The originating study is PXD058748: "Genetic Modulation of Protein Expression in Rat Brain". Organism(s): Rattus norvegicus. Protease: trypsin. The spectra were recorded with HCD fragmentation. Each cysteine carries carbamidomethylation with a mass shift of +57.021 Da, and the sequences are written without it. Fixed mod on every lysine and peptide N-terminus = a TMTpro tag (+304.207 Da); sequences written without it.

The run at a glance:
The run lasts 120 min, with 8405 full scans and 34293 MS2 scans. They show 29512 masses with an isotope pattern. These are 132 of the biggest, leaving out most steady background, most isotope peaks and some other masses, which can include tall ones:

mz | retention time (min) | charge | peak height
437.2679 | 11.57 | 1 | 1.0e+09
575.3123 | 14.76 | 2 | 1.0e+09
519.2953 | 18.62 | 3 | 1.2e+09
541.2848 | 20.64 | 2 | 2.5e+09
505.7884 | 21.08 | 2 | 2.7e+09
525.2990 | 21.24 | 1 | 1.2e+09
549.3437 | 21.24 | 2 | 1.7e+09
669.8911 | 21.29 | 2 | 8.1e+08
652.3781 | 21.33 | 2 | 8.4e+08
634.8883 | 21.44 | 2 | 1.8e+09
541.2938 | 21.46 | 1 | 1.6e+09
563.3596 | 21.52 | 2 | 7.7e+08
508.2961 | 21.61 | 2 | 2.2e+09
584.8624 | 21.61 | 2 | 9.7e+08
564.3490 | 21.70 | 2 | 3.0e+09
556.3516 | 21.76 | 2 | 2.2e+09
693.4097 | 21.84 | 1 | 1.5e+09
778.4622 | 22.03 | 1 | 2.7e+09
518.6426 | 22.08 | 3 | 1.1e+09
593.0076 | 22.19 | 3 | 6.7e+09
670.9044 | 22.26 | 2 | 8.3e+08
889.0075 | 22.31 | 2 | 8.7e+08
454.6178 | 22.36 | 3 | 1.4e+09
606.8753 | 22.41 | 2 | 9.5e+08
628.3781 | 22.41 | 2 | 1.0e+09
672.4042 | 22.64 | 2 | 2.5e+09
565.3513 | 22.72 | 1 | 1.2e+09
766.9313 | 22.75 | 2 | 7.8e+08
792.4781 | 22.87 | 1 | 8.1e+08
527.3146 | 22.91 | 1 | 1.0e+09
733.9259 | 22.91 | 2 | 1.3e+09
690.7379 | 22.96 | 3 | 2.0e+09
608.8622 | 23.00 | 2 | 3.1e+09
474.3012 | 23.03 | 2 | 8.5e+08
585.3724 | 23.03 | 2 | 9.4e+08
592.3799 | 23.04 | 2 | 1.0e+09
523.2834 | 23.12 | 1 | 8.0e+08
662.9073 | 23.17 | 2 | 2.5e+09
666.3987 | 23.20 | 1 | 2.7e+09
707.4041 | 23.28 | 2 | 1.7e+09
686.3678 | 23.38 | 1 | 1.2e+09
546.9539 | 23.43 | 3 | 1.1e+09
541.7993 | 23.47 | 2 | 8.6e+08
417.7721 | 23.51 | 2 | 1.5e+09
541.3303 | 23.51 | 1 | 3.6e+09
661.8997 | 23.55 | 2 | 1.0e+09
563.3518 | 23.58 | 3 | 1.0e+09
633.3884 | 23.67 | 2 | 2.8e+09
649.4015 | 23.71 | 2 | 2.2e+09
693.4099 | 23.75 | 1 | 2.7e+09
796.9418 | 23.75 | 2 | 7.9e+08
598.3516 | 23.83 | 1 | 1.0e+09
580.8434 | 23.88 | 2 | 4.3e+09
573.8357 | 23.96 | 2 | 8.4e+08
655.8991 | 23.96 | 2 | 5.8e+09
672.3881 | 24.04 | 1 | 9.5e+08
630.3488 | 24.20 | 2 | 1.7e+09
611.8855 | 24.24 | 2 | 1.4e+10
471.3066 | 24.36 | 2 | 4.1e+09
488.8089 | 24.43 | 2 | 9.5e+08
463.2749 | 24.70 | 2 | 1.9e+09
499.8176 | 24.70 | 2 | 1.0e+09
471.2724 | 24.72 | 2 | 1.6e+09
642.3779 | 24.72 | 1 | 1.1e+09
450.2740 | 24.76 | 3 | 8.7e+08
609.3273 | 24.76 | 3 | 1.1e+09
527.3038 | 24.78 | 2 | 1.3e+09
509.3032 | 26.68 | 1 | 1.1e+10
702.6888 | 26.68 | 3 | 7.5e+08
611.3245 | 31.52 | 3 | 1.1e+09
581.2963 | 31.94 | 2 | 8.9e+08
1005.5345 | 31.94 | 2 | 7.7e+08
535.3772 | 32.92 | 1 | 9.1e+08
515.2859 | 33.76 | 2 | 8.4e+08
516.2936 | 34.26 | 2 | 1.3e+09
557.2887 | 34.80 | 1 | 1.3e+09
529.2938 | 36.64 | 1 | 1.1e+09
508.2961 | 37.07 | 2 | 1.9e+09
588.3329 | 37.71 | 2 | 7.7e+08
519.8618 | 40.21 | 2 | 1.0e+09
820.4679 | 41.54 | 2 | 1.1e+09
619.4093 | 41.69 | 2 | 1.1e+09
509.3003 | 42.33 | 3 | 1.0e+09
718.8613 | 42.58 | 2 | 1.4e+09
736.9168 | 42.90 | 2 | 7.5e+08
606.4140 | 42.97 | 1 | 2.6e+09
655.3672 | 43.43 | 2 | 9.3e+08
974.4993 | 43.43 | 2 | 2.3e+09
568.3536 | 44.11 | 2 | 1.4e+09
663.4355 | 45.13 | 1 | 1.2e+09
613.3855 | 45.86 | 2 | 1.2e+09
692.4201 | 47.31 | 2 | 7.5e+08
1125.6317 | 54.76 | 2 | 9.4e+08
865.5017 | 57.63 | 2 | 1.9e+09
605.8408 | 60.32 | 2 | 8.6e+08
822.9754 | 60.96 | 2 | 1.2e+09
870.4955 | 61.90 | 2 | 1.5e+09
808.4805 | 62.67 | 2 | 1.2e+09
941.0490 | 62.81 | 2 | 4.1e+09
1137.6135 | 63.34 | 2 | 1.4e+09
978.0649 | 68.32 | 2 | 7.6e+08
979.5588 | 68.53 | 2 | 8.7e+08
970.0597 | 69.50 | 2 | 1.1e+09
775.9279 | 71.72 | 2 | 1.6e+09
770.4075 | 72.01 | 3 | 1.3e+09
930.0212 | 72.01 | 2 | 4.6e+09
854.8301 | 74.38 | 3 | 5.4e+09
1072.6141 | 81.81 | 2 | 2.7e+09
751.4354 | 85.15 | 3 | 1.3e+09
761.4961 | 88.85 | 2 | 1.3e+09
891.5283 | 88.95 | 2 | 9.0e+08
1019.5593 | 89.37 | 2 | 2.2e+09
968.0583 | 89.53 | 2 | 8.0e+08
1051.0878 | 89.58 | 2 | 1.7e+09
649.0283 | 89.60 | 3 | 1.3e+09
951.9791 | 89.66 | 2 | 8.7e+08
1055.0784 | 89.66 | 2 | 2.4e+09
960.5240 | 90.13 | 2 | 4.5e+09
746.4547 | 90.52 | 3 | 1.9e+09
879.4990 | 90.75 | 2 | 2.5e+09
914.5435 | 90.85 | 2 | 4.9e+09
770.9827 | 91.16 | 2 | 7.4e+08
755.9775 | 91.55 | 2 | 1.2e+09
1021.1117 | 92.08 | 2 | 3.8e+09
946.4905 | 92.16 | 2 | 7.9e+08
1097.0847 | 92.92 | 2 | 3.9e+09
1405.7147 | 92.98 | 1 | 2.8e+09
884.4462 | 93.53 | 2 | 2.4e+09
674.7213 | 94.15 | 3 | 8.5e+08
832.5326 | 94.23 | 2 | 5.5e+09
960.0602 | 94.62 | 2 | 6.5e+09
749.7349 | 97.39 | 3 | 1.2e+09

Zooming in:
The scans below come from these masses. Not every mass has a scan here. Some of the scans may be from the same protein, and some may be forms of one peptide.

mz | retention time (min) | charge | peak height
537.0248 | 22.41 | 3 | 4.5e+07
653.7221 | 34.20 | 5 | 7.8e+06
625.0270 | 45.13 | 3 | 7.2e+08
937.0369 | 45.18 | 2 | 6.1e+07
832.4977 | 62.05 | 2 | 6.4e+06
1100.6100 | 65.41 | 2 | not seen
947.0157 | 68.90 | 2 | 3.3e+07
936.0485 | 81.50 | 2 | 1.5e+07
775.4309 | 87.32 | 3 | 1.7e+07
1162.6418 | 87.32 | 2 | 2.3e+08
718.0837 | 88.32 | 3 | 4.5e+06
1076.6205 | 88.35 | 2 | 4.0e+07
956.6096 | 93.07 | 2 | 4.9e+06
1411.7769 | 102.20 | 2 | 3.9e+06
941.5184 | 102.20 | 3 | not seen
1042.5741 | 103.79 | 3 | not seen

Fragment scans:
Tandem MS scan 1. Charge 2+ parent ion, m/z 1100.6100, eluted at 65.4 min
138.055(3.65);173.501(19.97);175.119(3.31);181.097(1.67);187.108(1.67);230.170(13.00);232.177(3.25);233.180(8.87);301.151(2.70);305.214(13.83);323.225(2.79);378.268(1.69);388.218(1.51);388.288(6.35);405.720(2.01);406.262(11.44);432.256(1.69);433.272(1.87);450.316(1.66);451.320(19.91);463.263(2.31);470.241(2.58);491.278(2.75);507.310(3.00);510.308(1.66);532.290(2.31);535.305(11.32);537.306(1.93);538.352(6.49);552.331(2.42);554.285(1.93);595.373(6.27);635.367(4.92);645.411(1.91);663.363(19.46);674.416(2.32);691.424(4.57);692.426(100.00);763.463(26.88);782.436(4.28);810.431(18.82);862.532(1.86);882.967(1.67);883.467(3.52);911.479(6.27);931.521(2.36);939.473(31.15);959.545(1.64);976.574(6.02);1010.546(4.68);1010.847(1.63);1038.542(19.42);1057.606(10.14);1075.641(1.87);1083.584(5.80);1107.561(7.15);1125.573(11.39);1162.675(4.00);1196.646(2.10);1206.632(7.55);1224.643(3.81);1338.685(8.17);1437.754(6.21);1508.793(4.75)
Sequence: TEQFEVSVNVAPGSK
P(correct): 99%
Protein: Inter alpha-trypsin inhibitor, heavy chain 4 (Itih4, F7EYF5)
Assignments: [(187.108, "internal-VS"), (301.151, "internal-SVN"), (305.214, "tag ion"), (378.268, "a(1)"), (406.262, "b(1)"), (451.320, "y(1)"), (507.310, "a(2)"), (535.305, "b(2)"), (538.352, "y(2)"), (595.373, "y(3)"), (635.367, "a(3)"), (663.363, "b(3)"), (674.416, "y(4)-H2O"), (692.426, "y(4)"), (763.463, "y(5)"), (782.436, "a(4)"), (810.431, "b(4)"), (862.532, "y(6)"), (911.479, "a(5)"), (939.473, "b(5)"), (959.545, "y(7)-NH3"), (976.574, "y(7)"), (1010.546, "a(6)"), (1038.542, "b(6)"), (1075.641, "y(8)"), (1107.561, "b(7)-H2O"), (1125.573, "b(7)"), (1162.675, "y(9)"), (1196.646, "a(8)"), (1206.632, "b(8)-H2O"), (1224.643, "b(8)"), (1338.685, "b(9)"), (1437.754, "b(10)"), (1508.793, "b(11)")]

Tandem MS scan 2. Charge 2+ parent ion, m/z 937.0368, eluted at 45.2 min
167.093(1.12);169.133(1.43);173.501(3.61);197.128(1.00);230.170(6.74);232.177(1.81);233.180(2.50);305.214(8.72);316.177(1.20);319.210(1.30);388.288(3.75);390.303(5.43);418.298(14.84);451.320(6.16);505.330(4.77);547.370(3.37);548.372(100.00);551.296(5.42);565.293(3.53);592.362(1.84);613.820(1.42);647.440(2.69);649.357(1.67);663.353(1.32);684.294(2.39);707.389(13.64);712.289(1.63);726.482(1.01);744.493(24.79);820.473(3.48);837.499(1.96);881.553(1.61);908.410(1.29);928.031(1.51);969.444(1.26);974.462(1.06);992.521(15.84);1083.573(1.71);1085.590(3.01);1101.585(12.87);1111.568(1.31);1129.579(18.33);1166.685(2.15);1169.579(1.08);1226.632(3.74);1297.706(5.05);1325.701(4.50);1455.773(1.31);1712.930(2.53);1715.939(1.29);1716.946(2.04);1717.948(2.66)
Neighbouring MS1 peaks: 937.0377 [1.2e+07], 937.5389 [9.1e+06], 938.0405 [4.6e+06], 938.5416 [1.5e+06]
Sequence: ISSDLDGHPVPK
P(correct): 99%
Protein: Transketolase (Tkt, P50137)
Assignments: [(169.133, "internal-PV-CO"), (197.128, "internal-PV"), (305.214, "tag ion"), (390.303, "a(1)"), (418.298, "b(1)"), (451.320, "y(1)"), (505.330, "b(2)"), (548.372, "y(2)"), (565.293, "b(8)++"), (592.362, "b(3)"), (613.820, "b(9)++"), (647.440, "y(3)"), (663.353, "b(10)++"), (707.389, "b(4)"), (726.482, "y(4)-H2O"), (744.493, "y(4)"), (820.473, "b(5)"), (881.553, "y(5)"), (928.031, "precursor-H2O++"), (992.521, "b(7)"), (1101.585, "a(8)"), (1111.568, "b(8)-H2O"), (1129.579, "b(8)"), (1166.685, "y(8)"), (1226.632, "b(9)"), (1297.706, "a(10)"), (1325.701, "b(10)"), (1455.773, "y(11)")]

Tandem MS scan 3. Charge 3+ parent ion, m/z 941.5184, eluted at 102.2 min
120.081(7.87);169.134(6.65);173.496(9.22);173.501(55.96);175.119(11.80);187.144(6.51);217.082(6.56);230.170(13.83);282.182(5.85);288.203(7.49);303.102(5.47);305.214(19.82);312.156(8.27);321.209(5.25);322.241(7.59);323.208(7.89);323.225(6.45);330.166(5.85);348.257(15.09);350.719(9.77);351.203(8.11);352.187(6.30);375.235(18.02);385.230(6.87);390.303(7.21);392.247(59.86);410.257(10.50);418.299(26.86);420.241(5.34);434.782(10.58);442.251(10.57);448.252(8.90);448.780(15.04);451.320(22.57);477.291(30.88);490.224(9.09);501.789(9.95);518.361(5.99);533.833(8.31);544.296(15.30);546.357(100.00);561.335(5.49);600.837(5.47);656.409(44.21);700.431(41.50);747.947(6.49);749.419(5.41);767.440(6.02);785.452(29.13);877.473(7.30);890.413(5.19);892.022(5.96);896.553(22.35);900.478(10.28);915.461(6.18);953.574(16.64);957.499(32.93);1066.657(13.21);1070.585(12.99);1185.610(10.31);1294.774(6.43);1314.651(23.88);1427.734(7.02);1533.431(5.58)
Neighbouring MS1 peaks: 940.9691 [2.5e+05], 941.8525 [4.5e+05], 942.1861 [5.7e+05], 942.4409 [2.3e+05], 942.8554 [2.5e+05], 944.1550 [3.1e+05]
Sequence: LQPGPVGLLDTIEDLGDEPALSLR
P(correct): 99%
Protein: Receptor expression-enhancing protein (Reep2, A0A0G2K1L5)
Assignments: [(175.119, "y(1)"), (217.082, "internal-DT"), (282.182, "internal-PAL"), (288.203, "y(2)"), (305.214, "tag ion"), (312.156, "internal-LDT-H2O"), (330.166, "internal-LDT"), (351.203, "internal-PGPV"), (375.235, "y(3)"), (390.303, "a(1)"), (418.299, "b(1)"), (518.361, "a(2)"), (546.357, "b(2)"), (656.409, "y(6)"), (700.431, "b(4)"), (767.440, "y(7)-H2O"), (785.452, "y(7)"), (896.553, "b(6)"), (900.478, "y(8)"), (953.574, "b(7)"), (957.499, "y(9)"), (1066.657, "b(8)"), (1070.585, "y(10)"), (1185.610, "y(11)"), (1294.774, "b(10)"), (1314.651, "y(12)"), (1427.734, "y(13)")]

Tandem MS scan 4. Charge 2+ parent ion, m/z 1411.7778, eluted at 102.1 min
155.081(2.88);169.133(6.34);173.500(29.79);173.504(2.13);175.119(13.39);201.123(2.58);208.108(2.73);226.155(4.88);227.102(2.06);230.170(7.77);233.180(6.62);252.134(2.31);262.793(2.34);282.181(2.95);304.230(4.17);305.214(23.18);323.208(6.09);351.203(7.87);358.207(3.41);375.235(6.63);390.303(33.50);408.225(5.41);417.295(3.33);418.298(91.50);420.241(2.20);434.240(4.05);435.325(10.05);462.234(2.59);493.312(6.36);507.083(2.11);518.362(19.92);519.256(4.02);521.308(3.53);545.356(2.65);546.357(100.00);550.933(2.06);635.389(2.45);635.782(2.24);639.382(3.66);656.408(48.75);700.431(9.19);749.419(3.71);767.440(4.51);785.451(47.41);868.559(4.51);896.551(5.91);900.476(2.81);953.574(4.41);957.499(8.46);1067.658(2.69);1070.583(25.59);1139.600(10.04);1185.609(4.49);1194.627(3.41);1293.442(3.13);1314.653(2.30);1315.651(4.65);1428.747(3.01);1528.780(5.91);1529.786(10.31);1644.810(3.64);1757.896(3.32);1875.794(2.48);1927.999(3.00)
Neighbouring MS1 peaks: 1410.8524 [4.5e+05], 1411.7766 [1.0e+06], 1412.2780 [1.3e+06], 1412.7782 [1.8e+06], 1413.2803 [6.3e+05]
The same neutral mass as scan 3, at another charge and at about the same time. Recurring here: that scan's y(3), y(6), y(7), y(8), y(9), y(10), y(11) and y(12).
Sequence: LQPGPVGLLDTIEDLGDEPALSLR
P(correct): 99%
Protein: Receptor expression-enhancing protein (Reep2, A0A0G2K1L5)
Assignments: [(155.081, "internal-PG"), (175.119, "y(1)"), (201.123, "internal-LS"), (227.102, "internal-EP"), (252.134, "internal-PGP"), (282.181, "internal-PAL"), (305.214, "tag ion"), (351.203, "internal-PGPV"), (358.207, "y(3)-NH3"), (375.235, "y(3)"), (390.303, "a(1)"), (408.225, "internal-PGPVG"), (418.298, "b(1)"), (518.362, "a(2)"), (521.308, "internal-PGPVGL"), (546.357, "b(2)"), (639.382, "y(6)-NH3"), (656.408, "y(6)"), (700.431, "b(4)"), (767.440, "y(7)-H2O"), (785.451, "y(7)"), (868.559, "a(6)"), (896.551, "b(6)"), (900.476, "y(8)"), (953.574, "b(7)"), (957.499, "y(9)"), (1070.583, "y(10)"), (1185.609, "y(11)"), (1194.627, "y(23)-NH3++"), (1314.653, "y(12)"), (1528.780, "y(14)"), (1529.786, "y(14) isotope")]

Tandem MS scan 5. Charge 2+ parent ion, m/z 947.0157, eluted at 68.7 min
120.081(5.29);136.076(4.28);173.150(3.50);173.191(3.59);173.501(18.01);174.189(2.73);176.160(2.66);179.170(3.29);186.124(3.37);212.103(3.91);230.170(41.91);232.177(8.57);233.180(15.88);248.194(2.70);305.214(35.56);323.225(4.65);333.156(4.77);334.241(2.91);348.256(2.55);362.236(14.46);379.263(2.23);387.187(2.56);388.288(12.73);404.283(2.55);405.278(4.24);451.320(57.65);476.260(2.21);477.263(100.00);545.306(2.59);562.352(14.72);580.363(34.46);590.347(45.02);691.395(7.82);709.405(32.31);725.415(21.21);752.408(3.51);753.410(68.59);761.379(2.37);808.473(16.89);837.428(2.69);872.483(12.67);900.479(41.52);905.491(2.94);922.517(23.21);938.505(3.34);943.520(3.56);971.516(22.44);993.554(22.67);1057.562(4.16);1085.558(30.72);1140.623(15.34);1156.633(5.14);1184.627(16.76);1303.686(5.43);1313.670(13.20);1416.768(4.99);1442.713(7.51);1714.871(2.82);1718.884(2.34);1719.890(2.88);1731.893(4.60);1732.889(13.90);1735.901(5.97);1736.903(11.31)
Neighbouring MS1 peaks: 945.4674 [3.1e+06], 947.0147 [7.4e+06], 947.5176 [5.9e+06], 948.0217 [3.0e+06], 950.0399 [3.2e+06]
Sequence: GDLYFANVEEK
P(correct): 99%
Protein: Neural cell adhesion molecule L1-like protein (Chl1, M0RC17)
Assignments: [(120.081, "imm. F"), (136.076, "imm. Y"), (305.214, "tag ion"), (333.156, "internal-FAN"), (334.241, "a(1)"), (362.236, "b(1)"), (451.320, "y(1)"), (477.263, "b(2)"), (562.352, "a(3)"), (580.363, "y(2)"), (590.347, "b(3)"), (691.395, "y(3)-H2O"), (709.405, "y(3)"), (725.415, "a(4)"), (753.410, "b(4)"), (808.473, "y(4)"), (872.483, "a(5)"), (900.479, "b(5)"), (905.491, "y(5)-NH3"), (922.517, "y(5)"), (938.505, "precursor-NH3++"), (943.520, "a(6)"), (971.516, "b(6)"), (993.554, "y(6)"), (1057.562, "a(7)"), (1085.558, "b(7)"), (1140.623, "y(7)"), (1156.633, "a(8)"), (1184.627, "b(8)"), (1303.686, "y(8)"), (1313.670, "b(9)"), (1416.768, "y(9)"), (1442.713, "b(10)")]

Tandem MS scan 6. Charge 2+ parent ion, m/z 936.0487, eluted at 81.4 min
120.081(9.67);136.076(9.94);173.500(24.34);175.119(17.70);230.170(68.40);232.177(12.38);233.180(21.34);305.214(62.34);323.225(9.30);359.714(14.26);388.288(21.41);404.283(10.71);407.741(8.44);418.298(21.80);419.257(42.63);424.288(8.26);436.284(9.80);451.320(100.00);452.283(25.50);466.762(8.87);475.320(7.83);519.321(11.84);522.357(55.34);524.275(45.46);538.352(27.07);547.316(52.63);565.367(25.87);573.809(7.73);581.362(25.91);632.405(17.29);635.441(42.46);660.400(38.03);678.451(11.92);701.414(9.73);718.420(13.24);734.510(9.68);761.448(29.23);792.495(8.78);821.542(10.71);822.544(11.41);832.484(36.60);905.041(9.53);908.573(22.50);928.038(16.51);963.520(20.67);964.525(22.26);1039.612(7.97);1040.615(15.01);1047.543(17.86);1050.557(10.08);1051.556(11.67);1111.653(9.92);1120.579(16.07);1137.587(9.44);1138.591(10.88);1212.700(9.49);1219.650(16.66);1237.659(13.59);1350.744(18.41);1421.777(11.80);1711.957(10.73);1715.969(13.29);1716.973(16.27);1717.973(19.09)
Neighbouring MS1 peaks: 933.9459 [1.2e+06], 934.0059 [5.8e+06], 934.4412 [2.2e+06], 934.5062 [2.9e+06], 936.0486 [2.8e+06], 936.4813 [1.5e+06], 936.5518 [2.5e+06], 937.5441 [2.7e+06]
Sequence: NQLTAMSSVLAK
P(correct): 99%
Protein: Eukaryotic translation initiation factor 3 subunit A (Eif3a, Q1JU68)
Assignments: [(305.214, "tag ion"), (419.257, "b(1)"), (451.320, "y(1)"), (519.321, "a(2)"), (522.357, "y(2)"), (547.316, "b(2)"), (632.405, "a(3)"), (635.441, "y(3)"), (660.400, "b(3)"), (734.510, "y(4)"), (761.448, "b(4)"), (821.542, "y(5)"), (832.484, "b(5)"), (908.573, "y(6)"), (963.520, "b(6)"), (964.525, "b(6) isotope"), (1039.612, "y(7)"), (1050.557, "b(7)"), (1051.556, "b(7) isotope"), (1137.587, "b(8)"), (1138.591, "b(8) isotope")]

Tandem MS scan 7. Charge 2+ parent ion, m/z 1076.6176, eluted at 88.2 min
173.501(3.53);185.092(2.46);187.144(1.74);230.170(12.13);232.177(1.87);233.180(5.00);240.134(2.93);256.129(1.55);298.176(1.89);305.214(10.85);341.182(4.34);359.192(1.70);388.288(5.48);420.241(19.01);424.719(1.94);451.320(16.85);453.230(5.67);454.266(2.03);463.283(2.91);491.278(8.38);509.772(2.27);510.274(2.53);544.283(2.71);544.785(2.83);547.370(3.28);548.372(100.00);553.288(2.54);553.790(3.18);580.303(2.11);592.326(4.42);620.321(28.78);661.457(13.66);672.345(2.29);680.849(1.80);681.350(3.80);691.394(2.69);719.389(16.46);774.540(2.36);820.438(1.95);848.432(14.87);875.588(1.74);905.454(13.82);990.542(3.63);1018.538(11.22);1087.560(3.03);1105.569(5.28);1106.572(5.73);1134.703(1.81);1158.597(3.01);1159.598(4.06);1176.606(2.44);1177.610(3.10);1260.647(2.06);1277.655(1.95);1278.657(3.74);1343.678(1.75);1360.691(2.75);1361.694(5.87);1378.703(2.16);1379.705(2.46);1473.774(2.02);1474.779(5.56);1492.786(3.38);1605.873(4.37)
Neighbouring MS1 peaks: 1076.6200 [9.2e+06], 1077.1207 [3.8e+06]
Sequence: DAEVEGLSATTLLPK
P(correct): 99%
Protein: Prenylated Rab acceptor protein 1 (Rabac1, O35394)
Assignments: [(305.214, "tag ion"), (420.241, "b(1)"), (451.320, "y(1)"), (463.283, "a(2)"), (491.278, "b(2)"), (548.372, "y(2)"), (592.326, "a(3)"), (620.321, "b(3)"), (661.457, "y(3)"), (691.394, "a(4)"), (719.389, "b(4)"), (774.540, "y(4)"), (820.438, "a(5)"), (848.432, "b(5)"), (875.588, "y(5)"), (905.454, "b(6)"), (990.542, "a(7)"), (1018.538, "b(7)"), (1087.560, "b(8)-H2O"), (1105.569, "b(8)"), (1106.572, "b(8) isotope"), (1134.703, "y(8)"), (1158.597, "b(9)-H2O"), (1159.598, "b(9)-H2O isotope"), (1176.606, "b(9)"), (1177.610, "b(9) isotope"), (1277.655, "b(10)"), (1360.691, "b(11)-H2O"), (1378.703, "b(11)"), (1379.705, "b(11) isotope"), (1473.774, "b(12)-H2O")]

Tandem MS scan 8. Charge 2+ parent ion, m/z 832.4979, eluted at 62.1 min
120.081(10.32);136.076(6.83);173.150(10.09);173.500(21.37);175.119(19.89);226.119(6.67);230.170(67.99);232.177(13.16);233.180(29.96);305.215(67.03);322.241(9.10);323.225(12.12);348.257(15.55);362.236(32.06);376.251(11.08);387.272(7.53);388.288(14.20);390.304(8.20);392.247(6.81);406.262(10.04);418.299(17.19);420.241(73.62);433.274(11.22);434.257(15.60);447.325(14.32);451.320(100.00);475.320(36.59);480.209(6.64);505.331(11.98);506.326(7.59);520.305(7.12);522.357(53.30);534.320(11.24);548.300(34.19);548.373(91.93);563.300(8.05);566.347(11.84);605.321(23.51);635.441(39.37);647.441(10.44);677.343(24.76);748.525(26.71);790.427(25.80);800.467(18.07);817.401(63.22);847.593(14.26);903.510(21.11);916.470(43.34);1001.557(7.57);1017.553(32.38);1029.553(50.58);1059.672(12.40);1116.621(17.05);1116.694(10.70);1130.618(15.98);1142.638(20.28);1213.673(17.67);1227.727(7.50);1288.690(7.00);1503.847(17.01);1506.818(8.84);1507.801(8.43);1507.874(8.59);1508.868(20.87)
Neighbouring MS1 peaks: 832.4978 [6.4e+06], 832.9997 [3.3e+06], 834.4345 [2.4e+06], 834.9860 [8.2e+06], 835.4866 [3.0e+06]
Sequence: DQGPDVLLAK
P(correct): 99%
Protein: Inter alpha-trypsin inhibitor, heavy chain 4 (Itih4, F7EYF5)
Assignments: [(305.215, "tag ion"), (392.247, "a(1)"), (420.241, "b(1)"), (451.320, "y(1)"), (505.331, "y(2)-NH3"), (520.305, "a(2)"), (522.357, "y(2)"), (548.300, "b(2)"), (605.321, "b(3)"), (635.441, "y(3)"), (748.525, "y(4)"), (817.401, "b(5)"), (847.593, "y(5)"), (916.470, "b(6)"), (1001.557, "a(7)"), (1029.553, "b(7)"), (1059.672, "y(7)"), (1116.694, "y(8)"), (1142.638, "b(8)"), (1213.673, "b(9)"), (1227.727, "y(9)-NH3")]

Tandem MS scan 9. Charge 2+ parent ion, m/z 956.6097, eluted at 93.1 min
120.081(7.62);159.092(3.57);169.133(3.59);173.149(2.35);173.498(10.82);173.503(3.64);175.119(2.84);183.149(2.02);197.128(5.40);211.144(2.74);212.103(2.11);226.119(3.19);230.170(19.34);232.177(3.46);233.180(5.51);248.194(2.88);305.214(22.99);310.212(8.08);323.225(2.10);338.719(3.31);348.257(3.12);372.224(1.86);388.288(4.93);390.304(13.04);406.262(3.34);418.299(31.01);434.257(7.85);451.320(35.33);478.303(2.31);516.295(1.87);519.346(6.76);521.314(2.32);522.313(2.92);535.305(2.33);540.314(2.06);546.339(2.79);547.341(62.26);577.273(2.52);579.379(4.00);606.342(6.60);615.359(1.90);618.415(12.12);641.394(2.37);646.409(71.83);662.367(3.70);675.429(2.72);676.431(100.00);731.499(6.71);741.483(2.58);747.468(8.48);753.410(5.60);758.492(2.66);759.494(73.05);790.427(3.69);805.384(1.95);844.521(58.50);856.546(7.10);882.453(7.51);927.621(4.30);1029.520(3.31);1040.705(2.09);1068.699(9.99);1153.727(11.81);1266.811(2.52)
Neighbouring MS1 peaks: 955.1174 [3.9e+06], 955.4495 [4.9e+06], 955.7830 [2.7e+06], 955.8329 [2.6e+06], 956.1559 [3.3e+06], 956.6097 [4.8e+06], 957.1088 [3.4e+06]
Sequence: LEVLPVLPAPQK
P(correct): 99%
Protein: Endoplasmic reticulum mannosyl-oligosaccharide 1,2-alpha-mannosidase (Man1b1, B2GUY0)
Assignments: [(169.133, "internal-PV-CO"), (183.149, "internal-LP-CO"), (197.128, "internal-PV"), (211.144, "internal-LP"), (226.119, "internal-PQ"), (305.214, "tag ion"), (310.212, "internal-VLP"), (390.304, "a(1)"), (418.299, "b(1)"), (451.320, "y(1)"), (478.303, "internal-PVLPA"), (519.346, "a(2)"), (547.341, "b(2)"), (579.379, "y(2)"), (618.415, "a(3)"), (646.409, "b(3)"), (676.431, "y(3)"), (731.499, "a(4)"), (741.483, "b(4)-H2O"), (747.468, "y(4)"), (759.494, "b(4)"), (844.521, "y(5)"), (856.546, "b(5)"), (1040.705, "a(7)"), (1068.699, "b(7)"), (1153.727, "y(8)"), (1266.811, "y(9)")]

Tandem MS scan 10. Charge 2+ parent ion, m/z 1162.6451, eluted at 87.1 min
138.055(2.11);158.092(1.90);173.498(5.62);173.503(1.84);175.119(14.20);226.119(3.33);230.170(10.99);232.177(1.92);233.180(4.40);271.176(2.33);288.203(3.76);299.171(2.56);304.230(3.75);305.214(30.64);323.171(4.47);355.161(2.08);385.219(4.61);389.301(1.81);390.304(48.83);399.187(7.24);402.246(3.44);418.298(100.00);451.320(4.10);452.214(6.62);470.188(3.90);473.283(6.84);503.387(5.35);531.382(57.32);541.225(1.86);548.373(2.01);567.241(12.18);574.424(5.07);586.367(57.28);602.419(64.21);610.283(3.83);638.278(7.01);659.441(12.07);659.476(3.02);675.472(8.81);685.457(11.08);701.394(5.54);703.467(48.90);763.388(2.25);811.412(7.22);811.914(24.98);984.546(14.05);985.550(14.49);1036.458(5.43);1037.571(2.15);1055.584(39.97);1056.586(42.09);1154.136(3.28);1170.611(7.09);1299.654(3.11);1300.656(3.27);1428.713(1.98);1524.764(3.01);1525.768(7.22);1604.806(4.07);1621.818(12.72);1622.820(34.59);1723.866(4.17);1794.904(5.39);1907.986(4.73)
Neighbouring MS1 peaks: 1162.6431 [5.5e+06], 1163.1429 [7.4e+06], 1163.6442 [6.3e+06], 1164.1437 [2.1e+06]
Sequence: ILATPPQEDAPSVDIANIR
P(correct): 99%
Protein: Transketolase (Tkt, P50137)
Assignments: [(158.092, "y(1)-NH3"), (175.119, "y(1)"), (226.119, "internal-PQ"), (271.176, "y(2)-NH3"), (288.203, "y(2)"), (299.171, "internal-IAN"), (305.214, "tag ion"), (323.171, "internal-PPQ"), (355.161, "internal-PQE"), (385.219, "y(3)-NH3"), (390.304, "a(1)"), (399.187, "internal-PSVD"), (402.246, "y(3)"), (418.298, "b(1)"), (452.214, "internal-PPQE"), (470.188, "internal-PQED"), (473.283, "y(4)"), (503.387, "a(2)"), (531.382, "b(2)"), (541.225, "internal-PQEDA"), (567.241, "internal-PPQED"), (574.424, "a(3)"), (586.367, "y(5)"), (602.419, "b(3)"), (638.278, "internal-PPQEDA"), (675.472, "a(4)"), (685.457, "b(4)-H2O"), (701.394, "y(6)"), (703.467, "b(4)"), (811.412, "y(15)++"), (984.546, "y(9)"), (985.550, "y(9) isotope"), (1037.571, "y(10)-H2O"), (1055.584, "y(10)"), (1056.586, "y(10) isotope"), (1154.136, "precursor-NH3++"), (1170.611, "y(11)"), (1299.654, "y(12)"), (1300.656, "y(12) isotope"), (1524.764, "y(14)"), (1621.818, "y(15)")]

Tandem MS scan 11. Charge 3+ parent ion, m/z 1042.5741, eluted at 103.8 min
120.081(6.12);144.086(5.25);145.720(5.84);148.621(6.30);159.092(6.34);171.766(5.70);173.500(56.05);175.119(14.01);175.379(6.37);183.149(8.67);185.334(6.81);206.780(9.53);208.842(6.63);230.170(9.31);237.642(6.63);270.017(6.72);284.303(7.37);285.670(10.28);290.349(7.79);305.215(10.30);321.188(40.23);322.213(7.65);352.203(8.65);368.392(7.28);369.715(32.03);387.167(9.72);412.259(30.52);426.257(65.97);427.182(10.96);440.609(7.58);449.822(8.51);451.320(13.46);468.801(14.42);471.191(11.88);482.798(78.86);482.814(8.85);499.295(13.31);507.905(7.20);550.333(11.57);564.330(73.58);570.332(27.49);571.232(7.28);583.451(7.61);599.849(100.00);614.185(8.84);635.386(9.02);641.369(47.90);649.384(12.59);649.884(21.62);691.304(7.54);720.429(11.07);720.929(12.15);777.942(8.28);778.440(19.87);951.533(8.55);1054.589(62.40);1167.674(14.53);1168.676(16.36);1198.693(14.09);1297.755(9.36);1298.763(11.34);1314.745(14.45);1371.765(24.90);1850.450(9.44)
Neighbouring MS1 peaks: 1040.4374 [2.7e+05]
Sequence: GHAAPILYAVWAEAGFLPEAELLNLR
P(correct): 99%
Protein: Transketolase (Tkt, P50137)
Assignments: [(120.081, "imm. F"), (159.092, "imm. W"), (175.119, "y(1)"), (285.670, "b(3)++"), (305.215, "tag ion"), (321.188, "b(4)++"), (369.715, "b(5)++"), (387.167, "internal-WAE"), (426.257, "b(6)++"), (427.182, "internal-PEAE"), (482.798, "b(7)++"), (499.295, "b(2)"), (564.330, "b(8)++"), (570.332, "b(3)"), (599.849, "b(9)++"), (641.369, "b(4)"), (649.384, "b(10)++"), (777.942, "b(12)++"), (1054.589, "y(9)"), (1167.674, "y(10)"), (1168.676, "y(10) isotope"), (1198.693, "b(9)"), (1297.755, "b(10)"), (1298.763, "b(10) isotope"), (1314.745, "y(11)"), (1371.765, "y(12)")]

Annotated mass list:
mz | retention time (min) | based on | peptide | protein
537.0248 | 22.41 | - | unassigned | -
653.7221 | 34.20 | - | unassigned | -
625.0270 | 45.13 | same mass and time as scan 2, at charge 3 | ISSDLDGHPVPK | Tkt
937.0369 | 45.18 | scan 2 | ISSDLDGHPVPK | Tkt
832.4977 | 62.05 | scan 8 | DQGPDVLLAK | Itih4
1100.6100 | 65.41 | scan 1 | TEQFEVSVNVAPGSK | Itih4
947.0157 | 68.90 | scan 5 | GDLYFANVEEK | Chl1
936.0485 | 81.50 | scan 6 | NQLTAMSSVLAK | Eif3a
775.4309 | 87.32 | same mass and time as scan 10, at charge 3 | ILATPPQEDAPSVDIANIR | Tkt
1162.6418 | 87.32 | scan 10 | ILATPPQEDAPSVDIANIR | Tkt
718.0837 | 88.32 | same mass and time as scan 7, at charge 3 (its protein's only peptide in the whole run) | DAEVEGLSATTLLPK | Rabac1 (rests on one peptide)
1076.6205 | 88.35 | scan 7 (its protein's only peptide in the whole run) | DAEVEGLSATTLLPK | Rabac1 (rests on one peptide)
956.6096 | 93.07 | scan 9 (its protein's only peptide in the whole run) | LEVLPVLPAPQK | Man1b1 (rests on one peptide)
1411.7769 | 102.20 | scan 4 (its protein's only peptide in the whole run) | LQPGPVGLLDTIEDLGDEPALSLR | Reep2 (rests on one peptide)
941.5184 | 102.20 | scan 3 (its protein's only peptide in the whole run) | LQPGPVGLLDTIEDLGDEPALSLR | Reep2 (rests on one peptide)
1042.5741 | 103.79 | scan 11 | GHAAPILYAVWAEAGFLPEAELLNLR | Tkt

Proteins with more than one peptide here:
- Scans 1 and 8: 2 peptides of Inter alpha-trypsin inhibitor, heavy chain 4 (Itih4, F7EYF5). These scans cover residues 125-139 and 499-508 of its 933 residues.
- Scans 2, 10 and 11: 3 peptides of Transketolase (Tkt, P50137). These scans cover residues 76-101, 103-114 and 284-302 of its 623 residues.